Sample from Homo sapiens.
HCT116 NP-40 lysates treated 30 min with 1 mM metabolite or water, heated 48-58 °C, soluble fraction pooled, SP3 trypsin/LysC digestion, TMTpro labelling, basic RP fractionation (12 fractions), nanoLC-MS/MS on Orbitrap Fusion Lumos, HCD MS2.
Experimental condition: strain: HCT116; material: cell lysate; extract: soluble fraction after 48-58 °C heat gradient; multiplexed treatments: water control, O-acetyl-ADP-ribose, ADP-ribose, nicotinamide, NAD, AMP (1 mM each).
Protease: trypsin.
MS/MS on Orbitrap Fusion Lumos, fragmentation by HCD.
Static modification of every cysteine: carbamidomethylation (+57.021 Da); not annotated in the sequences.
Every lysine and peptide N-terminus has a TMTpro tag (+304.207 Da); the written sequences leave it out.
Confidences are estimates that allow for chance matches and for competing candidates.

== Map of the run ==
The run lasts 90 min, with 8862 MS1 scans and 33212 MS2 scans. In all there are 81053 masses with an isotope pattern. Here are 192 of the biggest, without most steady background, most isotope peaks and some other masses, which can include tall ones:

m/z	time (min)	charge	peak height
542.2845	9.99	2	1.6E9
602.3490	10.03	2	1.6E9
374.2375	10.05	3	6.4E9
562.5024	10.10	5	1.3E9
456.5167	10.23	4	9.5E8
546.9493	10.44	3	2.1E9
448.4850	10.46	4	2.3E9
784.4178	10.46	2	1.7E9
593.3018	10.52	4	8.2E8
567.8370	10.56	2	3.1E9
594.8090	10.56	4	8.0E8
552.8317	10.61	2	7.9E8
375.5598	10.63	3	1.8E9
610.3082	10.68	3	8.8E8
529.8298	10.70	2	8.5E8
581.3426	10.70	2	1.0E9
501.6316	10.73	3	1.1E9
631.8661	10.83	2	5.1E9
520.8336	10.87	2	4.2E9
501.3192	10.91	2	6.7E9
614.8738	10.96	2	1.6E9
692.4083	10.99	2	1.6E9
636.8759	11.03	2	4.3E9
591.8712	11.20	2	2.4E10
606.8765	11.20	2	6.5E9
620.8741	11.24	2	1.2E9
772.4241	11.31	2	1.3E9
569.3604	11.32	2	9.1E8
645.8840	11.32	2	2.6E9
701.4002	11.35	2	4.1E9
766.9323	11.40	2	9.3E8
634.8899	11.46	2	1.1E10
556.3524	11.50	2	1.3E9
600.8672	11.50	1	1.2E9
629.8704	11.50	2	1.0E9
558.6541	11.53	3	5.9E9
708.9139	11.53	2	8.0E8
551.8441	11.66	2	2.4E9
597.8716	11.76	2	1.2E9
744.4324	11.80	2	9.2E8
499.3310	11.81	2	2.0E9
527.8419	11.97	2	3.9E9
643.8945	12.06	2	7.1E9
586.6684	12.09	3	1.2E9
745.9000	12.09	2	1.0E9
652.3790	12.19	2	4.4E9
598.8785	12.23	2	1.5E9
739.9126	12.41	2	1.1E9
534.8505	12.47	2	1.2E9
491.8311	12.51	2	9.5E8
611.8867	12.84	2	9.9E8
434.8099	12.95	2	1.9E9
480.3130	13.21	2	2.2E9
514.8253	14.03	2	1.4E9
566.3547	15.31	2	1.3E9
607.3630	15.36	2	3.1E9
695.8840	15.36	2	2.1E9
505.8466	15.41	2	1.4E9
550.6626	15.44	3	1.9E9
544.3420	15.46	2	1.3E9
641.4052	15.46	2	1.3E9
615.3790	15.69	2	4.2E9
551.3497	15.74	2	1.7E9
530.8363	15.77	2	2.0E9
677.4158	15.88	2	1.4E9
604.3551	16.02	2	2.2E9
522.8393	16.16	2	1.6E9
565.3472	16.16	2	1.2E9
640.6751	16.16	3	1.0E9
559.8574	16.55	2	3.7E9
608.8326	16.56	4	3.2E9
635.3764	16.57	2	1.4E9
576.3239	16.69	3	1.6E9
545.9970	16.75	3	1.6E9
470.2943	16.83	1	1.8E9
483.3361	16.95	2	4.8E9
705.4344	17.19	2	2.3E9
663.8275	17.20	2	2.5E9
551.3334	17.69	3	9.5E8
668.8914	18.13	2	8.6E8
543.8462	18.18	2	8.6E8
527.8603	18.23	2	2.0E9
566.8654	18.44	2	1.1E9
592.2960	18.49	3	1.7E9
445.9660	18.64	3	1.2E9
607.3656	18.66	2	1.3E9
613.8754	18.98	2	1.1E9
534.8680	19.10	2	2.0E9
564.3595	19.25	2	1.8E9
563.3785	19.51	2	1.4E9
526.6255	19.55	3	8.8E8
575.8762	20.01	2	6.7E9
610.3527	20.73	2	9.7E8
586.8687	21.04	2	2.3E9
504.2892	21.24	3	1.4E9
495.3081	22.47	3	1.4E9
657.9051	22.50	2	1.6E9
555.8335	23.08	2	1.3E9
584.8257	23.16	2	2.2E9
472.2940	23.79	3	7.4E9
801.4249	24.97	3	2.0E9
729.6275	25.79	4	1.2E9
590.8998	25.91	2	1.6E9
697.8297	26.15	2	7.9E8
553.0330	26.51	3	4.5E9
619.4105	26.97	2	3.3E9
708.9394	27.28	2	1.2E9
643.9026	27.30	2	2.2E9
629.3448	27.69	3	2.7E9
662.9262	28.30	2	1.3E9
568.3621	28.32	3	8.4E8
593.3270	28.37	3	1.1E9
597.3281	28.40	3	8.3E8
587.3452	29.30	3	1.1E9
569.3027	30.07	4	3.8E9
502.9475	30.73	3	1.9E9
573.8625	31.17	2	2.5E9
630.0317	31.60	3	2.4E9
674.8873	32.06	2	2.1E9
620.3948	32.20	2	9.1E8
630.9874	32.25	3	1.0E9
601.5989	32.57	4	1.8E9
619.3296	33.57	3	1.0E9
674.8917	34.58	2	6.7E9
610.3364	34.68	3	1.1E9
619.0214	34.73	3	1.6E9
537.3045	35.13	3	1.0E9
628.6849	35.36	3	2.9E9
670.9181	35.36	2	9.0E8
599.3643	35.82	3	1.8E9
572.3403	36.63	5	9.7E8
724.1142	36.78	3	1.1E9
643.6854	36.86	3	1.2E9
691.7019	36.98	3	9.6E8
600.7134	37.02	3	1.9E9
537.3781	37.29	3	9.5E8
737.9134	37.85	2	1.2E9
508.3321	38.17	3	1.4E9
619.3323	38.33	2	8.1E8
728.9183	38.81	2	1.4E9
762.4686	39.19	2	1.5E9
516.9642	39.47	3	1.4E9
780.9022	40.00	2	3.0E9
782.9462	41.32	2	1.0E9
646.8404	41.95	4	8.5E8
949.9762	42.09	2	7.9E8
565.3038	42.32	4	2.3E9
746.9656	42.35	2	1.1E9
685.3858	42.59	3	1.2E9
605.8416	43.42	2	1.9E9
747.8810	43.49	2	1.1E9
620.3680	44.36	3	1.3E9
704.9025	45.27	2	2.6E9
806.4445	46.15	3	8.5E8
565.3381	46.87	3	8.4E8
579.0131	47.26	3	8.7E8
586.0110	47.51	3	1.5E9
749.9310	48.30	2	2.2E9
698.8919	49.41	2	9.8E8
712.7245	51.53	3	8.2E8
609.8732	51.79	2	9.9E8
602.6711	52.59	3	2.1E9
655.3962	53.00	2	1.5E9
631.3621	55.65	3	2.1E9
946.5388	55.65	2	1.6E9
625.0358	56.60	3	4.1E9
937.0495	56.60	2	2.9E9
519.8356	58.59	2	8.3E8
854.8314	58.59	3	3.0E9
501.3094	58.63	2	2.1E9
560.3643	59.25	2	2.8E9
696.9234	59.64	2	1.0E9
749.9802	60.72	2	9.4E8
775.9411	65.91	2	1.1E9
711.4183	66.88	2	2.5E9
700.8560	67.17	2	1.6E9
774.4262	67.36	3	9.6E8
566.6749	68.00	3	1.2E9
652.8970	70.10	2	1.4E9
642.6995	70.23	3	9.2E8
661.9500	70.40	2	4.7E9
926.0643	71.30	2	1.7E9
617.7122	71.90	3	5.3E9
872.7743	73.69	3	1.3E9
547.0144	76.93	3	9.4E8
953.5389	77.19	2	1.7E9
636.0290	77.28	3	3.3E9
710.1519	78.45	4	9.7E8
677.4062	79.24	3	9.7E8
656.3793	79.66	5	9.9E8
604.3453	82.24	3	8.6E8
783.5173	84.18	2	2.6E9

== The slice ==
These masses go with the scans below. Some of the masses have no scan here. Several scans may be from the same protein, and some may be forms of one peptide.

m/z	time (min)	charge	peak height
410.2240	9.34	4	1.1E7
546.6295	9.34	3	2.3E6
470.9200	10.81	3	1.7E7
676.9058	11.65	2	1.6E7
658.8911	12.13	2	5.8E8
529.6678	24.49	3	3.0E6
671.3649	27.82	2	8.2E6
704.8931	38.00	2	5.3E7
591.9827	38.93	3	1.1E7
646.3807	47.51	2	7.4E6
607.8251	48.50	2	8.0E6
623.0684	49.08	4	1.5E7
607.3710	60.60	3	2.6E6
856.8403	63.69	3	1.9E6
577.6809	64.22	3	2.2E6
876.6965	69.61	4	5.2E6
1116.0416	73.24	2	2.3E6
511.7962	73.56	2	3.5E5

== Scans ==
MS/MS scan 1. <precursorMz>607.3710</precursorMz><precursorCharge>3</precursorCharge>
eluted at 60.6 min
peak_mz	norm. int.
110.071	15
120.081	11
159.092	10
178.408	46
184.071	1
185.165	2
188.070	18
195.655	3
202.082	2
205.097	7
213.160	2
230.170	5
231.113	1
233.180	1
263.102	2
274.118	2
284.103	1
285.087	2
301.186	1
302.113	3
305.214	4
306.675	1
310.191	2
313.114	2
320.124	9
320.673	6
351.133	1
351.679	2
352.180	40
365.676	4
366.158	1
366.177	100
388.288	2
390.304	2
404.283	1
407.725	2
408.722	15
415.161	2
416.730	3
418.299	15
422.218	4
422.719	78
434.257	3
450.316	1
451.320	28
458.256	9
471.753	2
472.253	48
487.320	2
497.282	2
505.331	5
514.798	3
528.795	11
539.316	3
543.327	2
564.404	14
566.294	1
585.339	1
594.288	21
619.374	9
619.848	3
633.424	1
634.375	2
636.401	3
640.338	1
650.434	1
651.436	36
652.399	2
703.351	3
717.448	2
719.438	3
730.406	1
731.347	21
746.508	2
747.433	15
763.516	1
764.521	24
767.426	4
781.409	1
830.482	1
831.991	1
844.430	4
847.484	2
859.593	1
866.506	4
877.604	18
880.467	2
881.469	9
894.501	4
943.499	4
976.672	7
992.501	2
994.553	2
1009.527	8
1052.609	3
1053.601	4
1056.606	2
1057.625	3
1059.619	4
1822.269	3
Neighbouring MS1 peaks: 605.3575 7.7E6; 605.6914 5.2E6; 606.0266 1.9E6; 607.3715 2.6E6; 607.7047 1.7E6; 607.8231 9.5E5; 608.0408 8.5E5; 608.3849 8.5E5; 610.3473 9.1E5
Rank 1: ECHLVILSLK, secure, 99%
From: Nucleolus and neural progenitor protein (NEPRO, Q6NW34)
Assigned peaks: 110.071 immonium H; 185.165 internal-LV-CO; 213.160 internal-LV; 305.214 tag ion; 366.177 b3(2+); 422.719 b4(2+); 434.257 b1; 451.320 y1; 472.253 b5(2+); 528.795 b6(2+); 564.404 y2; 566.294 a2; 585.339 b7(2+); 594.288 b2; 619.848 b8-H2O(2+); 633.424 y3-H2O; 651.436 y3; 703.351 a3; 731.347 b3; 746.508 y4-H2O; 764.521 y4; 844.430 b4; 859.593 y5-H2O; 877.604 y5; 943.499 b5; 976.672 y6

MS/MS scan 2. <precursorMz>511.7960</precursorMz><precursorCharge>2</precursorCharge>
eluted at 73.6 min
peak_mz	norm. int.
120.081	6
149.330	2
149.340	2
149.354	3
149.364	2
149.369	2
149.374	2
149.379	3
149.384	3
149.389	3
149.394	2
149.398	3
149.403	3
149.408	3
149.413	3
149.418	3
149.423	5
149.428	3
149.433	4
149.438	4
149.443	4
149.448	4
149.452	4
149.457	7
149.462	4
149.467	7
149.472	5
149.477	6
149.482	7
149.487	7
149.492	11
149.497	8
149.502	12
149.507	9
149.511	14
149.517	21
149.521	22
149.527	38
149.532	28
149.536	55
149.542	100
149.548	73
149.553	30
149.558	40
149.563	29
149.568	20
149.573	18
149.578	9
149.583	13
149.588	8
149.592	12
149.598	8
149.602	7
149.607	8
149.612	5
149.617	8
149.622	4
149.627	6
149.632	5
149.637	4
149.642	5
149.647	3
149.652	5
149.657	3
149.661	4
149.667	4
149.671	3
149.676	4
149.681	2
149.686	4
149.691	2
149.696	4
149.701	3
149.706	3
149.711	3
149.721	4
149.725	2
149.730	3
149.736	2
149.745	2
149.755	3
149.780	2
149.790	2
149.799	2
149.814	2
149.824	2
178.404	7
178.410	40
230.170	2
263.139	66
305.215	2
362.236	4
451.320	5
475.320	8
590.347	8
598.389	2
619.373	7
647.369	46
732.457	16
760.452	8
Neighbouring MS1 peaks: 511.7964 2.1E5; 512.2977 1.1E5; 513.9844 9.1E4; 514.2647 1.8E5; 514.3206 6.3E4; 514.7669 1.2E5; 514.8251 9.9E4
Rank 1: no reliable match

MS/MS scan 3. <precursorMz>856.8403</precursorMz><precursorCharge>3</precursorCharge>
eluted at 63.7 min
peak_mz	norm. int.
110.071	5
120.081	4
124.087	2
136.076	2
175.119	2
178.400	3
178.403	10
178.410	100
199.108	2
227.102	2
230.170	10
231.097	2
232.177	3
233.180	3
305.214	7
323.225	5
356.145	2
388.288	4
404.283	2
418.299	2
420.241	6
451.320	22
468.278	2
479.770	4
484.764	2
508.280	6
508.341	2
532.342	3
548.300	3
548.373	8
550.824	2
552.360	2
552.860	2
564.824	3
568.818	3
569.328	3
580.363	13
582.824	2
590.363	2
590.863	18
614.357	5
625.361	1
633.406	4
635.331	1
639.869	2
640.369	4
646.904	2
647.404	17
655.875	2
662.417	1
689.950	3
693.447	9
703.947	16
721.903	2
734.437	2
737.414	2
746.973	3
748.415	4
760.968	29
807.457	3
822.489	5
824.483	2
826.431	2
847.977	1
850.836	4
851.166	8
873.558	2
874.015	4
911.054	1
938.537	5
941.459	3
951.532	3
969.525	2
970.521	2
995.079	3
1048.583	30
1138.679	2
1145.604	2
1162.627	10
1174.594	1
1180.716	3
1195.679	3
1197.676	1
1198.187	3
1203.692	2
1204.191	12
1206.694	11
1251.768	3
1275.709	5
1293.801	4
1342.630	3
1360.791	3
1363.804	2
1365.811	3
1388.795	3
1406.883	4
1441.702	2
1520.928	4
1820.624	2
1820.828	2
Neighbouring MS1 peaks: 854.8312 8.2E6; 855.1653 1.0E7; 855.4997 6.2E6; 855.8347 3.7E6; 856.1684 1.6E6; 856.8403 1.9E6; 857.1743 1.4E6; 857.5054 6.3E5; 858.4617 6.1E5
Rank 1: DQSLKILNPEEIEK, secure, 99%
From: Proteasome subunit alpha type-7 (PSMA7, O14818)
Assigned peaks: 199.108 internal-PE-CO; 227.102 internal-PE; 305.214 tag ion; 356.145 internal-PEE; 420.241 b1; 451.320 y1; 548.300 b2; 580.363 y2; 590.863 b5(2+); 635.331 b3; 647.404 b6(2+); 693.447 y3; 703.947 b7(2+); 748.415 b4; 760.968 b8(2+); 822.489 y4; 850.836 parent-H2O(3+); 851.166 parent-NH3(3+); 874.015 b10(2+); 911.054 y10(2+); 938.537 b11(2+); 951.532 y5; 995.079 b12(2+); 1048.583 y6; 1145.604 y7-NH3; 1162.627 y7; 1180.716 b5; 1275.709 y8; 1293.801 b6; 1388.795 y9; 1406.883 b7; 1520.928 b8

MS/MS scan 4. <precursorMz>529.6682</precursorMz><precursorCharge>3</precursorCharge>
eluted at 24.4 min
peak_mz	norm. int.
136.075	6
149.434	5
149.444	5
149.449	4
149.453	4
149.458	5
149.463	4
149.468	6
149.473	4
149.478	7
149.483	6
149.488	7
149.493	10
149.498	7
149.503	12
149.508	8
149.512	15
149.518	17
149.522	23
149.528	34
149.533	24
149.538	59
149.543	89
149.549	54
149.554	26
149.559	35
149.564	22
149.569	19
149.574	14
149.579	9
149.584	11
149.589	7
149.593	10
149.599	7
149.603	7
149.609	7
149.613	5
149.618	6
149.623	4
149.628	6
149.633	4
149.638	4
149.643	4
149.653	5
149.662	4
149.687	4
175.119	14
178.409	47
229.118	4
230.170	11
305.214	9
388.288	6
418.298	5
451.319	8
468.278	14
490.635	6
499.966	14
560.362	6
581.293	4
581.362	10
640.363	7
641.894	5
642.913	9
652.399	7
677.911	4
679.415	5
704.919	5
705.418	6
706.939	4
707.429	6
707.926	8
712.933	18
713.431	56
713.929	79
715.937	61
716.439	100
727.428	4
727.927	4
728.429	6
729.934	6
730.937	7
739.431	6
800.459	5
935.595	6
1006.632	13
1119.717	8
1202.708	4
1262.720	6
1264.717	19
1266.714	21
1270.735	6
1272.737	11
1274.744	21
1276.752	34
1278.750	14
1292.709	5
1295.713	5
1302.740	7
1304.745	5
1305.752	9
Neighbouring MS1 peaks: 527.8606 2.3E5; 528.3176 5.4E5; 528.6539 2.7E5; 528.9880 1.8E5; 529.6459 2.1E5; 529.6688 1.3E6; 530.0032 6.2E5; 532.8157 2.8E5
Rank 1: YIASLKQR, probable, 90%
From: Proteasome subunit alpha type-7 (PSMA7, O14818)
Assigned peaks: 136.075 immonium Y; 175.119 y1; 305.214 tag ion; 468.278 b1; 560.362 y7(2+); 581.362 b2; 642.913 b6(2+); 652.399 b3; 706.939 b7(2+); 739.431 b4; 935.595 y5; 1006.632 y6; 1119.717 y7

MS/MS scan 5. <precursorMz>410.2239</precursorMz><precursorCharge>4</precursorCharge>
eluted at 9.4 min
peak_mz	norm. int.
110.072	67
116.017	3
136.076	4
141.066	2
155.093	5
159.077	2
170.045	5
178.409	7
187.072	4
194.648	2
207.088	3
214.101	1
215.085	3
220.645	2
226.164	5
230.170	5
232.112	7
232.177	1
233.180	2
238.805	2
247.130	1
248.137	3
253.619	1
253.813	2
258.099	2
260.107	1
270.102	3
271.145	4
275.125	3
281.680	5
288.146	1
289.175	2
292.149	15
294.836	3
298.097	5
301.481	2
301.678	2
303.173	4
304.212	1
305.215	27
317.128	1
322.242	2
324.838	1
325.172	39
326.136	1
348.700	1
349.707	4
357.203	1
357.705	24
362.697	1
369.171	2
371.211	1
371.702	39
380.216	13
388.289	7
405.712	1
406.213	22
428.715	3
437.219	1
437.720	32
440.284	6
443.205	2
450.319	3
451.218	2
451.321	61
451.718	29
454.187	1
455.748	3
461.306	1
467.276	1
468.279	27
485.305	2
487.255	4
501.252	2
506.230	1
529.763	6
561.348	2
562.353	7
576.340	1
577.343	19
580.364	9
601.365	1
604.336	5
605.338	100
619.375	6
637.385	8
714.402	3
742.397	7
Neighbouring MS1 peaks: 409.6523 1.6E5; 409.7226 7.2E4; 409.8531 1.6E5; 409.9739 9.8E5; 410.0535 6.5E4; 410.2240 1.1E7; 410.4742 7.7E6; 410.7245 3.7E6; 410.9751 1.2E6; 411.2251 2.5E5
Rank 1: YHHCVGEK, secure, 99%
From: 5'(3')-deoxyribonucleotidase, cytosolic type (NT5C, Q8TCD5)
Assigned peaks: 110.072 immonium H; 136.076 immonium Y; 159.077 internal-GE-CO; 187.072 internal-GE; 226.164 y1(2+); 232.112 internal-CV-CO; 247.130 internal-HH-CO; 248.137 b3(3+); 260.107 internal-CV; 270.102 internal-HC-CO; 275.125 internal-HH; 281.680 y2-H2O(2+); 298.097 internal-HC; 301.481 b4(3+); 303.173 b2(2+); 305.215 tag ion; 317.128 internal-CVG; 362.697 b3-H2O(2+); 371.702 b3(2+); 440.284 a1; 451.321 y1; 451.718 b4(2+); 454.187 internal-HCVG; 468.279 b1; 501.252 b5(2+); 529.763 b6(2+); 562.353 y2-H2O; 577.343 a2; 580.364 y2; 605.338 b2; 619.375 y3-H2O; 637.385 y3; 714.402 a3; 742.397 b3

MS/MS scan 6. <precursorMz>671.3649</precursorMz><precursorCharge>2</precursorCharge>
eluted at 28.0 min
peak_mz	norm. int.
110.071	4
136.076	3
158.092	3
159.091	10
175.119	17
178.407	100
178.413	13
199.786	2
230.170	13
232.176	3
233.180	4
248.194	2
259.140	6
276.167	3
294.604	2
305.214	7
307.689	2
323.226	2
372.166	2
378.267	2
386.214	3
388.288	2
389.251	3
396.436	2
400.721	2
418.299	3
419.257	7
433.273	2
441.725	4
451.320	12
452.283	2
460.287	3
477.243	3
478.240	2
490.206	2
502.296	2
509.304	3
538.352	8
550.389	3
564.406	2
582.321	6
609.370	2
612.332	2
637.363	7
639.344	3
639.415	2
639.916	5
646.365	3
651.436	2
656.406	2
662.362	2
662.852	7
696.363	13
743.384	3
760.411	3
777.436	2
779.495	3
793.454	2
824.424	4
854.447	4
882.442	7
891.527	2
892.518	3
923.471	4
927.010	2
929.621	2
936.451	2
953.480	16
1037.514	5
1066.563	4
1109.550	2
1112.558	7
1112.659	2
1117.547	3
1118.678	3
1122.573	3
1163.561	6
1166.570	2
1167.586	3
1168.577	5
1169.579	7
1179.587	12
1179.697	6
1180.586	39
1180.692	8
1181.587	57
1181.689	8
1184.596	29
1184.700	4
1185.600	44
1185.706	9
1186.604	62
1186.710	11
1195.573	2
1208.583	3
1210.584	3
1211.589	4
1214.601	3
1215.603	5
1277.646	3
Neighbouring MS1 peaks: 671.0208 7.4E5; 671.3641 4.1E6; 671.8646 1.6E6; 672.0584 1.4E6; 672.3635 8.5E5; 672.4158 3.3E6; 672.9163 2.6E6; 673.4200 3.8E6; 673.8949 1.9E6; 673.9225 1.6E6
Rank 1: NYNWAITR, secure, 99%
From: Small ribosomal subunit protein mS26 (MRPS26, Q9BYN8)
Assigned peaks: 136.076 immonium Y; 158.092 y1-NH3; 159.091 immonium W; 175.119 y1; 259.140 y2-NH3; 276.167 y2; 305.214 tag ion; 389.251 y3; 419.257 b1; 460.287 y4; 582.321 b2; 646.365 y5; 662.362 parent-H2O(2+); 662.852 parent-NH3(2+); 696.363 b3; 743.384 y6-NH3; 760.411 y6; 854.447 a4; 882.442 b4; 923.471 y7; 936.451 b5-NH3; 953.480 b5; 1066.563 b6

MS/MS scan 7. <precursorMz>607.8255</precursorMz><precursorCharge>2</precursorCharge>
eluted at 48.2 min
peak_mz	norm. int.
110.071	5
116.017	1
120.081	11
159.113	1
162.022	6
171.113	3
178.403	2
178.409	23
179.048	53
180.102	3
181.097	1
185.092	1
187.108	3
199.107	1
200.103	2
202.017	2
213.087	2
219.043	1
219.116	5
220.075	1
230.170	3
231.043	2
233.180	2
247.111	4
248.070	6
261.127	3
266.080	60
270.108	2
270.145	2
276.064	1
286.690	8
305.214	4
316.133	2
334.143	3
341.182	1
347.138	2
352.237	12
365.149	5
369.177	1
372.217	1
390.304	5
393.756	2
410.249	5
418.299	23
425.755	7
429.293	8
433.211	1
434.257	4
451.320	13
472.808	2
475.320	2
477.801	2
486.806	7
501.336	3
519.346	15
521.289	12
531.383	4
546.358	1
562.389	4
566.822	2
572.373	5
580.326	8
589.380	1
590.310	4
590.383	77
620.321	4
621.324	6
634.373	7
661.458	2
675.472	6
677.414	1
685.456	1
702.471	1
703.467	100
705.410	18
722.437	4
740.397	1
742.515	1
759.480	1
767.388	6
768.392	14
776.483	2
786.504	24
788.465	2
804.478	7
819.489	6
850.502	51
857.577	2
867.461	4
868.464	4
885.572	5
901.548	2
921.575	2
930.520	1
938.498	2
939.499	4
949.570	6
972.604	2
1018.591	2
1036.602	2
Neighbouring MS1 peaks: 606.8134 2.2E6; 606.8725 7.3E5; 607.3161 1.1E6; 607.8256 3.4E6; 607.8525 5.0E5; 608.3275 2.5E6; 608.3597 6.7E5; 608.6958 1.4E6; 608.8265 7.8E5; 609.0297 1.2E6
Rank 1: ITALM(ox)VSC, secure, 99%
From: C-Jun-amino-terminal kinase-interacting protein 4 (SPAG9, O60271)
Assigned peaks: 159.113 internal-VS-CO; 179.048 y1; 187.108 internal-VS; 219.116 internal-M(ox)V-CO; 247.111 internal-M(ox)V; 248.070 y2-H2O; 261.127 internal-LM(ox); 266.080 y2; 305.214 tag ion; 316.133 internal-M(ox)VS-H2O; 334.143 internal-M(ox)VS; 347.138 y3-H2O; 365.149 y3; 390.304 a1; 418.299 b1; 433.211 internal-TALM(ox); 501.336 b2-H2O; 519.346 b2; 562.389 a3; 572.373 b3-H2O; 590.383 b3; 675.472 a4; 685.456 b4-H2O; 703.467 b4; 786.504 b5-CH4SO; 850.502 b5; 885.572 b6-CH4SO; 921.575 a6; 949.570 b6; 972.604 b7-CH4SO; 1018.591 b7-H2O; 1036.602 b7

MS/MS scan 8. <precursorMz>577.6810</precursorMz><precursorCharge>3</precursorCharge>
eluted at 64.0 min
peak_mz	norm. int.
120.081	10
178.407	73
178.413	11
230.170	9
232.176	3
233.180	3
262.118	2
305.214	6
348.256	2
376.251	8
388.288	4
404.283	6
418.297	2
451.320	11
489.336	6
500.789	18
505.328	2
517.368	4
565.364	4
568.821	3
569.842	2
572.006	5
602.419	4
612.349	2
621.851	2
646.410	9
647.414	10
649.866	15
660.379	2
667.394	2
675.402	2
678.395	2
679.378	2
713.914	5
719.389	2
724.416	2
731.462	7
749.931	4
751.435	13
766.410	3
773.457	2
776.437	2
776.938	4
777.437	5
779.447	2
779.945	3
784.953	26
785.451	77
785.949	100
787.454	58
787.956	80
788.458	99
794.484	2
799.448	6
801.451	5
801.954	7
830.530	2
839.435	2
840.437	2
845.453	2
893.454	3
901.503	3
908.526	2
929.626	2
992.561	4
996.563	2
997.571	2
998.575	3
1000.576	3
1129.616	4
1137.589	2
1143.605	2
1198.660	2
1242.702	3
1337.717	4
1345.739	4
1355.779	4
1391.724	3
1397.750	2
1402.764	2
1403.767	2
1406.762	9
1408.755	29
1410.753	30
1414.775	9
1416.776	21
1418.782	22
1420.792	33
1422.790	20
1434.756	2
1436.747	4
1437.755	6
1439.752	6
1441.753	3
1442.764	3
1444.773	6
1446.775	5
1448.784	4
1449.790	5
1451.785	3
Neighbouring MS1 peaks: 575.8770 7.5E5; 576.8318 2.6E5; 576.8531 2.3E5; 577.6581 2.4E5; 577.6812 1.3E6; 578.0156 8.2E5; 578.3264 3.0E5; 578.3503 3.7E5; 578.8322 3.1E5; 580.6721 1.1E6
Rank 1: no confident match

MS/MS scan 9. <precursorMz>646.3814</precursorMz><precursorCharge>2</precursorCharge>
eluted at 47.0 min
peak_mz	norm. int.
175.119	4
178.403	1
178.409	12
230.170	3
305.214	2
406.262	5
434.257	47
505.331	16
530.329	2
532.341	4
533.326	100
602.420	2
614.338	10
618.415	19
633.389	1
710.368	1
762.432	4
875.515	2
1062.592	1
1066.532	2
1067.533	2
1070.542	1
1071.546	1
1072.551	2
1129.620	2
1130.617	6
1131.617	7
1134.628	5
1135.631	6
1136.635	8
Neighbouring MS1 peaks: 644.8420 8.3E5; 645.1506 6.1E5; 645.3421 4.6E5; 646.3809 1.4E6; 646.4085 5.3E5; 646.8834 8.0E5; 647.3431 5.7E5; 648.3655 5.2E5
Rank 1: SLQEILER, favoured, 80%
From: Vigilin (HDLBP, Q00341), if the peptide is right
Assigned peaks: 175.119 y1; 305.214 tag ion; 505.331 b2; 530.329 y4; 633.389 b3; 762.432 b4; 875.515 b5

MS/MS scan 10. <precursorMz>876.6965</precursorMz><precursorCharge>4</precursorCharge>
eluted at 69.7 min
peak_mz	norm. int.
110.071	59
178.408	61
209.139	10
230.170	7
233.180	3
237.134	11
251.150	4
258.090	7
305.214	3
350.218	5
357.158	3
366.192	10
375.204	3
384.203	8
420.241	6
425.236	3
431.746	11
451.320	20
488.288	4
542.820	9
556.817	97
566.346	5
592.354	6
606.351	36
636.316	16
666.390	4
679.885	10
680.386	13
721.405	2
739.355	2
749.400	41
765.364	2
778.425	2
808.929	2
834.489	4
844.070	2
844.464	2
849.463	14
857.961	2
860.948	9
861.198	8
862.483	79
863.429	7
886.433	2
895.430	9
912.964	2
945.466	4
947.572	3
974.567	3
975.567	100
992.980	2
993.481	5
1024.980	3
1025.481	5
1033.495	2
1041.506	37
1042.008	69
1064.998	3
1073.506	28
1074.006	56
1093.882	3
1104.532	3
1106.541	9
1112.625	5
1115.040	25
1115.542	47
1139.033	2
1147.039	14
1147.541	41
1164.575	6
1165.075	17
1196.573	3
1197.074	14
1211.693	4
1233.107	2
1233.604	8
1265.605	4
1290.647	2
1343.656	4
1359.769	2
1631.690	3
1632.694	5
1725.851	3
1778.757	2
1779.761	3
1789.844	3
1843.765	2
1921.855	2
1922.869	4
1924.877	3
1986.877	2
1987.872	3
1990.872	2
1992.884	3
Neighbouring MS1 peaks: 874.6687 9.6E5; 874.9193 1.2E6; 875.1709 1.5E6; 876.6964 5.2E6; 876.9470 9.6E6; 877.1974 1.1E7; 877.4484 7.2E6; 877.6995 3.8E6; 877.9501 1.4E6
Rank 1: DSELLIHVFPCVPERPGM(ox)PCPGEDK, secure, 99%
From: Protein kinase C iota type (PRKCI, P41743)
Assigned peaks: 110.071 immonium H; 209.139 internal-HV-CO; 237.134 internal-HV; 251.150 internal-IH; 258.090 internal-PC; 305.214 tag ion; 350.218 internal-IHV; 357.158 internal-PCV; 384.203 internal-HVF; 420.241 b1; 425.236 y5(2+); 451.320 y1; 556.817 b7(2+); 566.346 y2; 606.351 b8(2+); 636.316 b3; 679.885 b9(2+); 680.386 b9(2+)+i; 721.405 a4; 739.355 internal-PCVPER; 749.400 b4; 834.489 a5; 849.463 y5; 857.961 b12(2+); 862.483 b5; 863.429 y13-CH4SO(2+); 886.433 y13-H2O(2+); 895.430 y13(2+); 947.572 a6; 975.567 b6; 992.980 y15-CH4SO(2+); 993.481 y15-CH4SO(2+)+i; 1024.980 y15(2+); 1025.481 y15(2+)+i; 1041.506 y16-CH4SO(2+); 1042.008 y16-CH4SO(2+)+i; 1064.998 y16-NH3(2+); 1073.506 y16(2+); 1074.006 y16(2+)+i; 1106.541 y7; 1112.625 b7; 1115.040 y17-CH4SO(2+); 1115.542 y17-CH4SO(2+)+i; 1147.039 y17(2+); 1164.575 y18-CH4SO(2+); 1196.573 y18(2+); 1211.693 b8; 1343.656 y10-CH4SO; 1725.851 y13-CH4SO; 1789.844 y13

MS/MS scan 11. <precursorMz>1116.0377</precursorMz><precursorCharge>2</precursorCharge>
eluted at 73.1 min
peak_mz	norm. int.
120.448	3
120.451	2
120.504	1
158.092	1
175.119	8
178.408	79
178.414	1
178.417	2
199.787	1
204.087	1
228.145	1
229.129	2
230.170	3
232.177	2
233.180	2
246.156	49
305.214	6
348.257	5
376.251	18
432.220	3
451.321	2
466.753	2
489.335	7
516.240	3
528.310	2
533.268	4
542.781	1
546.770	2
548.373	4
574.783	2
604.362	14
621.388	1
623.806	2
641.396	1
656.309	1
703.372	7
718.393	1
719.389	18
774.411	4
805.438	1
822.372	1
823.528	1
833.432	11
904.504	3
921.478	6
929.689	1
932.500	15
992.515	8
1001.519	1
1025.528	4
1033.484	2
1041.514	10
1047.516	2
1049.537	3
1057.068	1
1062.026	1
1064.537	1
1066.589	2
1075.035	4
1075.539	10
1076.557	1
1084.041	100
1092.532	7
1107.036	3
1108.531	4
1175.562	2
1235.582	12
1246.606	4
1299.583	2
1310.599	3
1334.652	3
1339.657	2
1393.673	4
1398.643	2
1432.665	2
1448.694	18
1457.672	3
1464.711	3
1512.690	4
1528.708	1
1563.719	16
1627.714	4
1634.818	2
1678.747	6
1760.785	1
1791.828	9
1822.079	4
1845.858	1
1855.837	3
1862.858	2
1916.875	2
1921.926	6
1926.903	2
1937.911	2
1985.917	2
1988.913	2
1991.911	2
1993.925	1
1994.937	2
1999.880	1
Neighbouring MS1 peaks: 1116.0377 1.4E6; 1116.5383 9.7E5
Rank 1: ALDDNVCM(ox)AFAGLTADAR, secure, 99%
From: Proteasome subunit alpha type-7 (PSMA7, O14818)
Assigned peaks: 158.092 y1-NH3; 175.119 y1; 228.145 y2-H2O; 229.129 y2-NH3; 246.156 y2; 305.214 tag ion; 348.257 a1; 376.251 b1; 432.220 y4; 489.335 b2; 516.240 y5-NH3; 533.268 y5; 604.362 b3; 703.372 y7; 719.389 b4; 774.411 y8; 805.438 a5; 833.432 b5; 904.504 a6; 921.478 y9; 932.500 b6; 992.515 y10; 1064.537 a7; 1084.041 parent-CH4SO(2+); 1092.532 b7; 1107.036 parent-H2O(2+); 1175.562 b8-CH4SO; 1235.582 y12-CH4SO; 1246.606 b9-CH4SO; 1299.583 y12; 1310.599 b9; 1334.652 y13-CH4SO; 1393.673 b10-CH4SO; 1398.643 y13; 1448.694 y14-CH4SO; 1457.672 b10; 1464.711 b11-CH4SO; 1512.690 y14; 1528.708 b11; 1563.719 y15-CH4SO; 1627.714 y15; 1634.818 b13-CH4SO; 1678.747 y16-CH4SO; 1791.828 y17-CH4SO; 1855.837 y17; 1921.926 b16-CH4SO; 1985.917 b16

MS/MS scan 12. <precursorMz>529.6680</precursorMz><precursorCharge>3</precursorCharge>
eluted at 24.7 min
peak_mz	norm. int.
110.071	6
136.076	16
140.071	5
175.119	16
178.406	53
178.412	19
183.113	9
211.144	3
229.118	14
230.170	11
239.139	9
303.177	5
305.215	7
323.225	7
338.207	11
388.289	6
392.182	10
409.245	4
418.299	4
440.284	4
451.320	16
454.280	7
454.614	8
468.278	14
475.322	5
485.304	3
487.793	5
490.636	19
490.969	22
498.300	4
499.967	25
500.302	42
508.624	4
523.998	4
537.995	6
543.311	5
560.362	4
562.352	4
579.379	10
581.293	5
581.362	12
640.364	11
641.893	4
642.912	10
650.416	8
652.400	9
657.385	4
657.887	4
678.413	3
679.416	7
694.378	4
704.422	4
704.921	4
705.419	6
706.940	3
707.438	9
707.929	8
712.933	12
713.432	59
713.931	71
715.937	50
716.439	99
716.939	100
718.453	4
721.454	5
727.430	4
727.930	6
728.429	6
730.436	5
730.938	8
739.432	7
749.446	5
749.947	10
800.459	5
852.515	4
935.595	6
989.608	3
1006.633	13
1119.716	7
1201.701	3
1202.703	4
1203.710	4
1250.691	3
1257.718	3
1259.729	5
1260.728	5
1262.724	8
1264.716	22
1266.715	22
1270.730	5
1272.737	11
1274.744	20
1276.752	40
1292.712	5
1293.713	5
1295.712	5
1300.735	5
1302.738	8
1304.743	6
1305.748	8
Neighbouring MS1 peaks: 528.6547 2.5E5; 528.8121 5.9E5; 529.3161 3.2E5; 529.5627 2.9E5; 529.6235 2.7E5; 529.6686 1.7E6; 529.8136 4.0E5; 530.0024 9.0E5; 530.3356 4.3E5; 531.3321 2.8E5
Same precursor as scan 4 and at about the same time. The peaks in common include that scan's b4, b6(2+), b7(2+), y1, y5, y6, y7 and y7(2+).
Rank 1: YIASLKQR, probable, 90%
From: Proteasome subunit alpha type-7 (PSMA7, O14818)
Assigned peaks: 136.076 immonium Y; 175.119 y1; 303.177 y2; 305.215 tag ion; 440.284 a1; 468.278 b1; 560.362 y7(2+); 581.362 b2; 642.912 b6(2+); 652.400 b3; 706.940 b7(2+); 718.453 y3-NH3; 739.432 b4; 852.515 b5; 935.595 y5; 989.608 y6-NH3; 1006.633 y6; 1119.716 y7

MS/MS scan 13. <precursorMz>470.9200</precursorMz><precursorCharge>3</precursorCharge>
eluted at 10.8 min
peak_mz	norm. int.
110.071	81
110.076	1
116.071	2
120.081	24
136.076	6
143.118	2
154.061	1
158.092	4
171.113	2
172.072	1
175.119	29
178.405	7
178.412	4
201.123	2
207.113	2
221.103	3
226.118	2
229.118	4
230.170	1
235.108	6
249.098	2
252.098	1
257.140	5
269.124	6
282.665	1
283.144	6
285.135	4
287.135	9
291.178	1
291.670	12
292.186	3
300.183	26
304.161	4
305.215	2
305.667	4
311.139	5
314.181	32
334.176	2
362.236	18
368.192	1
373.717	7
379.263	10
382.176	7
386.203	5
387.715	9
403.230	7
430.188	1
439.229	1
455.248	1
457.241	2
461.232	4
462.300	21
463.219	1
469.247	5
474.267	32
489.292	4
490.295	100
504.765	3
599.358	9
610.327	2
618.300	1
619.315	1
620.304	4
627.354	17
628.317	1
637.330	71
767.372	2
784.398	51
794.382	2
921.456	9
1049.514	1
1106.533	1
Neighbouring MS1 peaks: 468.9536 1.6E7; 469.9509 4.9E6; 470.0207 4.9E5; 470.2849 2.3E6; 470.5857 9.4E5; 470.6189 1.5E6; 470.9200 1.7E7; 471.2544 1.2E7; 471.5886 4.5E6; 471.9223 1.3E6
Rank 1: GQHFYAVER, secure, 99%
From: Thyroid receptor-interacting protein 6 (TRIP6, Q15654)
Assigned peaks: 110.071 immonium H; 120.081 immonium F; 136.076 immonium Y; 143.118 internal-AV-CO; 158.092 y1-NH3; 171.113 internal-AV; 175.119 y1; 201.123 internal-VE-CO; 207.113 internal-YA-CO; 229.118 internal-VE; 235.108 internal-YA; 257.140 internal-HF-CO; 283.144 internal-FY-CO; 285.135 internal-HF; 287.135 y2-NH3; 304.161 y2; 305.215 tag ion; 305.667 b3-NH3(2+); 311.139 internal-FY; 314.181 b3(2+); 334.176 internal-YAV; 362.236 b1; 382.176 internal-FYA; 386.203 y3-NH3; 387.715 b4(2+); 403.230 y3; 457.241 y4-NH3; 461.232 y7(2+); 462.300 a2; 463.219 internal-YAVE; 469.247 b5(2+); 474.267 y4; 490.295 b2; 504.765 b6(2+); 599.358 a3; 610.327 b3-NH3; 619.315 y5-H2O; 620.304 y5-NH3; 627.354 b3; 637.330 y5; 767.372 y6-NH3; 784.398 y6; 921.456 y7; 1049.514 y8

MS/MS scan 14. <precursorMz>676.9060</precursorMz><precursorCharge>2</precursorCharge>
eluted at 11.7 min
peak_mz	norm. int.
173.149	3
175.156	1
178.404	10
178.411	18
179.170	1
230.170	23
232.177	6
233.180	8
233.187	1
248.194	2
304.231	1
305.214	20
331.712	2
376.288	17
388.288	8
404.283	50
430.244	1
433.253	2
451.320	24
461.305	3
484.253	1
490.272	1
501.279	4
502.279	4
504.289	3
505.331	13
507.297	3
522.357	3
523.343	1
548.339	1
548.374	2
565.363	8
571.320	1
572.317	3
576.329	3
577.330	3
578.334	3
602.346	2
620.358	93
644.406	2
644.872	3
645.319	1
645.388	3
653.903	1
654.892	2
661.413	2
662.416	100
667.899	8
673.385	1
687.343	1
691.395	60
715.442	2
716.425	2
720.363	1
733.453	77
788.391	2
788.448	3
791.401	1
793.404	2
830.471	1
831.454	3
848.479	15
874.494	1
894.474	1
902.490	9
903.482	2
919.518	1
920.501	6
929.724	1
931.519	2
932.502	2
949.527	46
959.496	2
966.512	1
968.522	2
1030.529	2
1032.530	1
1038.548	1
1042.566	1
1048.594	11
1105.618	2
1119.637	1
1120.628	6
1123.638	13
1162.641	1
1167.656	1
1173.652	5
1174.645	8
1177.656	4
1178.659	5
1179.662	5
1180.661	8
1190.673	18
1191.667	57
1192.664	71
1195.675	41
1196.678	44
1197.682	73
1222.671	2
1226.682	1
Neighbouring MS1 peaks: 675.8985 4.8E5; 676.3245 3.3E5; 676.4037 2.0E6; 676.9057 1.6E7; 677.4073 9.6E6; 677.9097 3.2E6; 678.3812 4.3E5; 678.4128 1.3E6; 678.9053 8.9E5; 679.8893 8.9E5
Rank 1: VTDAPNK, secure, 99%
From: C-Jun-amino-terminal kinase-interacting protein 4 (SPAG9, O60271)
Assigned peaks: 305.214 tag ion; 376.288 a1; 404.283 b1; 451.320 y1; 505.331 b2; 548.339 y2-NH3; 565.363 y2; 602.346 b3-H2O; 620.358 b3; 644.406 y3-H2O; 645.388 y3-NH3; 662.416 y3; 667.899 parent-H2O(2+); 673.385 b4-H2O; 691.395 b4; 715.442 y4-H2O; 716.425 y4-NH3; 733.453 y4; 788.448 b5; 830.471 y5-H2O; 831.454 y5-NH3; 848.479 y5; 874.494 a6; 902.490 b6; 931.519 y6-H2O; 932.502 y6-NH3; 949.527 y6

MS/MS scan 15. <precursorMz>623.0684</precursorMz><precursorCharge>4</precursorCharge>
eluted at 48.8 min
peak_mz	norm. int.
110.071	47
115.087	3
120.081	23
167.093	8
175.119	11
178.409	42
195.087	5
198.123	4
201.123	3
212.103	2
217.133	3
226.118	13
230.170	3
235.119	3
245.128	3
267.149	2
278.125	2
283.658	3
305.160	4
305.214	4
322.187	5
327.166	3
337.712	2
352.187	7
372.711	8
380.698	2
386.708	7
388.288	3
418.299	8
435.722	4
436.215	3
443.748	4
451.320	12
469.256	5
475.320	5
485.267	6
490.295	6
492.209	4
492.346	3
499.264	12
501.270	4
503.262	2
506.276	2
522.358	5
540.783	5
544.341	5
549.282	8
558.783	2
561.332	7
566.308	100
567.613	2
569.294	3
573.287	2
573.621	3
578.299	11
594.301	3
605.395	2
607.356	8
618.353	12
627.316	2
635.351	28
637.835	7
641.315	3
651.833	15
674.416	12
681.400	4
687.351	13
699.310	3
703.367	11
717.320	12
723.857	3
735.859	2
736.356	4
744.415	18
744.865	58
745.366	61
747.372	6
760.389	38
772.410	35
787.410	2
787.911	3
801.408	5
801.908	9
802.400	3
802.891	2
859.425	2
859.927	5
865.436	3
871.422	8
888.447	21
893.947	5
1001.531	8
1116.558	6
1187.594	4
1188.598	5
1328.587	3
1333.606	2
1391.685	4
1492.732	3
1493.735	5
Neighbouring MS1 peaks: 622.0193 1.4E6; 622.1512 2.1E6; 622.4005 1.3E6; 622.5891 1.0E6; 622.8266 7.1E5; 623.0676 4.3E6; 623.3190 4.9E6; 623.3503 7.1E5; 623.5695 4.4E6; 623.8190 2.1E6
Rank 1: LGCHPQTGFADIQGHPFFR, secure, 99%
From: Protein kinase C iota type (PRKCI, P41743)
Assigned peaks: 110.071 immonium H; 120.081 immonium F; 167.093 internal-GH-CO; 175.119 y1; 195.087 internal-GH; 198.123 internal-PQ-CO; 217.133 internal-PF-CO; 226.118 internal-PQ; 235.119 internal-HP; 245.128 internal-PF; 283.658 y4(2+); 305.160 y2-NH3; 305.214 tag ion; 322.187 y2; 327.166 internal-PQT; 352.187 y5(2+); 380.698 y6(2+); 386.708 b4(2+); 418.299 b1; 436.215 y7-NH3(2+); 469.256 y3; 475.320 b2; 499.264 b6(2+); 501.270 y8(2+); 540.783 b7-H2O(2+); 549.282 y4-NH3; 558.783 y9(2+); 566.308 y4; 569.294 b8-H2O(2+); 573.287 y15(3+); 573.621 y15(3+)+i; 578.299 b8(2+); 594.301 y10(2+); 607.356 a3; 635.351 b3; 651.833 b9(2+); 687.351 b10(2+); 703.367 y5; 735.859 b11-H2O(2+); 736.356 b11-NH3(2+); 744.415 a4; 744.865 b11(2+); 745.366 b11(2+)+i; 760.389 y6; 772.410 b4; 801.408 b12(2+); 801.908 b12(2+)+i; 859.425 y15(2+); 865.436 b13(2+); 871.422 y7-NH3; 888.447 y7; 893.947 b14(2+); 1001.531 y8; 1116.558 y9; 1187.594 y10; 1188.598 y10+i; 1391.685 y12; 1492.732 y13; 1493.735 y13+i

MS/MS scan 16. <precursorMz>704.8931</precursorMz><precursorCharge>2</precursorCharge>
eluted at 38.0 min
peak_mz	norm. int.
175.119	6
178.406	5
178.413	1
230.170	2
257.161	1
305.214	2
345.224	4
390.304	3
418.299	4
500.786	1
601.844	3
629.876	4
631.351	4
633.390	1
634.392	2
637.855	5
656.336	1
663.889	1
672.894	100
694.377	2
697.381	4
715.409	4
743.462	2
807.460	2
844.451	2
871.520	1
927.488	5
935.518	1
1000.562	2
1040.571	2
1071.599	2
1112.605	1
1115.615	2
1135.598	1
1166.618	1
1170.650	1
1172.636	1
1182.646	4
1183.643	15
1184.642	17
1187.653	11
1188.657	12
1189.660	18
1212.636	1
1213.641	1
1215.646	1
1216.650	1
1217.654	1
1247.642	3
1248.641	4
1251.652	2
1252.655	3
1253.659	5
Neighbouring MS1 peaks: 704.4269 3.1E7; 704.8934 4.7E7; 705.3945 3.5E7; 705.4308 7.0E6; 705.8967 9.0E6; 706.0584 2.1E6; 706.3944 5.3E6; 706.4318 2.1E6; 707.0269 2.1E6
Rank 1: LM(ox)ELQEAVR, probable, 90%
From: C-Jun-amino-terminal kinase-interacting protein 4 (SPAG9, O60271) (or a close relative)
Assigned peaks: 175.119 y1; 257.161 y2-NH3; 305.214 tag ion; 345.224 y3; 390.304 a1; 418.299 b1; 672.894 parent-CH4SO(2+); 694.377 b3; 715.409 y6; 743.462 b4-CH4SO; 807.460 b4; 844.451 y7; 871.520 b5-CH4SO; 927.488 y8-CH4SO; 935.518 b5; 1000.562 b6-CH4SO; 1071.599 b7-CH4SO; 1135.598 b7; 1216.650 b8-H2O; 1217.654 b8-H2O+i

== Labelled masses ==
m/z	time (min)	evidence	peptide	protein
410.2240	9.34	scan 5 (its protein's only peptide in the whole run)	YHHCVGEK	NT5C (rests on one peptide)
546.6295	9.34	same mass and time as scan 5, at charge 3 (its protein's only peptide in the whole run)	YHHCVGEK	NT5C (rests on one peptide)
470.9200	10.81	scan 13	GQHFYAVER	TRIP6
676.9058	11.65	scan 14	VTDAPNK	SPAG9
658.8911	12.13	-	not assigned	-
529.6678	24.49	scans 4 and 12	YIASLKQR	PSMA7
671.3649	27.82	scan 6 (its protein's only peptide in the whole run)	NYNWAITR	MRPS26 (rests on one peptide)
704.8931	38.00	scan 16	LM(ox)ELQEAVR	SPAG9 (or a close relative)
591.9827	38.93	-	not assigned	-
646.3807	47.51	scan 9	SLQEILER (uncertain)	HDLBP, if the peptide is right
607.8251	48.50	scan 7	ITALM(ox)VSC	SPAG9
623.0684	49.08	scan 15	LGCHPQTGFADIQGHPFFR	PRKCI
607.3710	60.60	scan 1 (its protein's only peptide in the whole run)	ECHLVILSLK	NEPRO (rests on one peptide)
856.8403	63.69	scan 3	DQSLKILNPEEIEK	PSMA7
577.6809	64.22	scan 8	not assigned	-
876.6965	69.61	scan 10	DSELLIHVFPCVPERPGM(ox)PCPGEDK	PRKCI
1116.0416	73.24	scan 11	ALDDNVCM(ox)AFAGLTADAR	PSMA7
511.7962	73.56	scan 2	not assigned	-

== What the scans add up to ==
- Scans 3, 4, 11 and 12: 3 peptides of Proteasome subunit alpha type-7 (PSMA7, O14818). These scans cover residues 64-81, 110-117 and 214-227 of its 248 residues.
- Scans 7, 14 and 16: 3 peptides of C-Jun-amino-terminal kinase-interacting protein 4 (SPAG9, O60271). These scans cover residues 304-310, 522-530 and 1148-1155 of its 1321 residues. 1 of the peptides could also come from a close relative.
- Scans 10 and 15: 2 peptides of Protein kinase C iota type (PRKCI, P41743). These scans cover residues 98-122 and 505-523 of its 596 residues.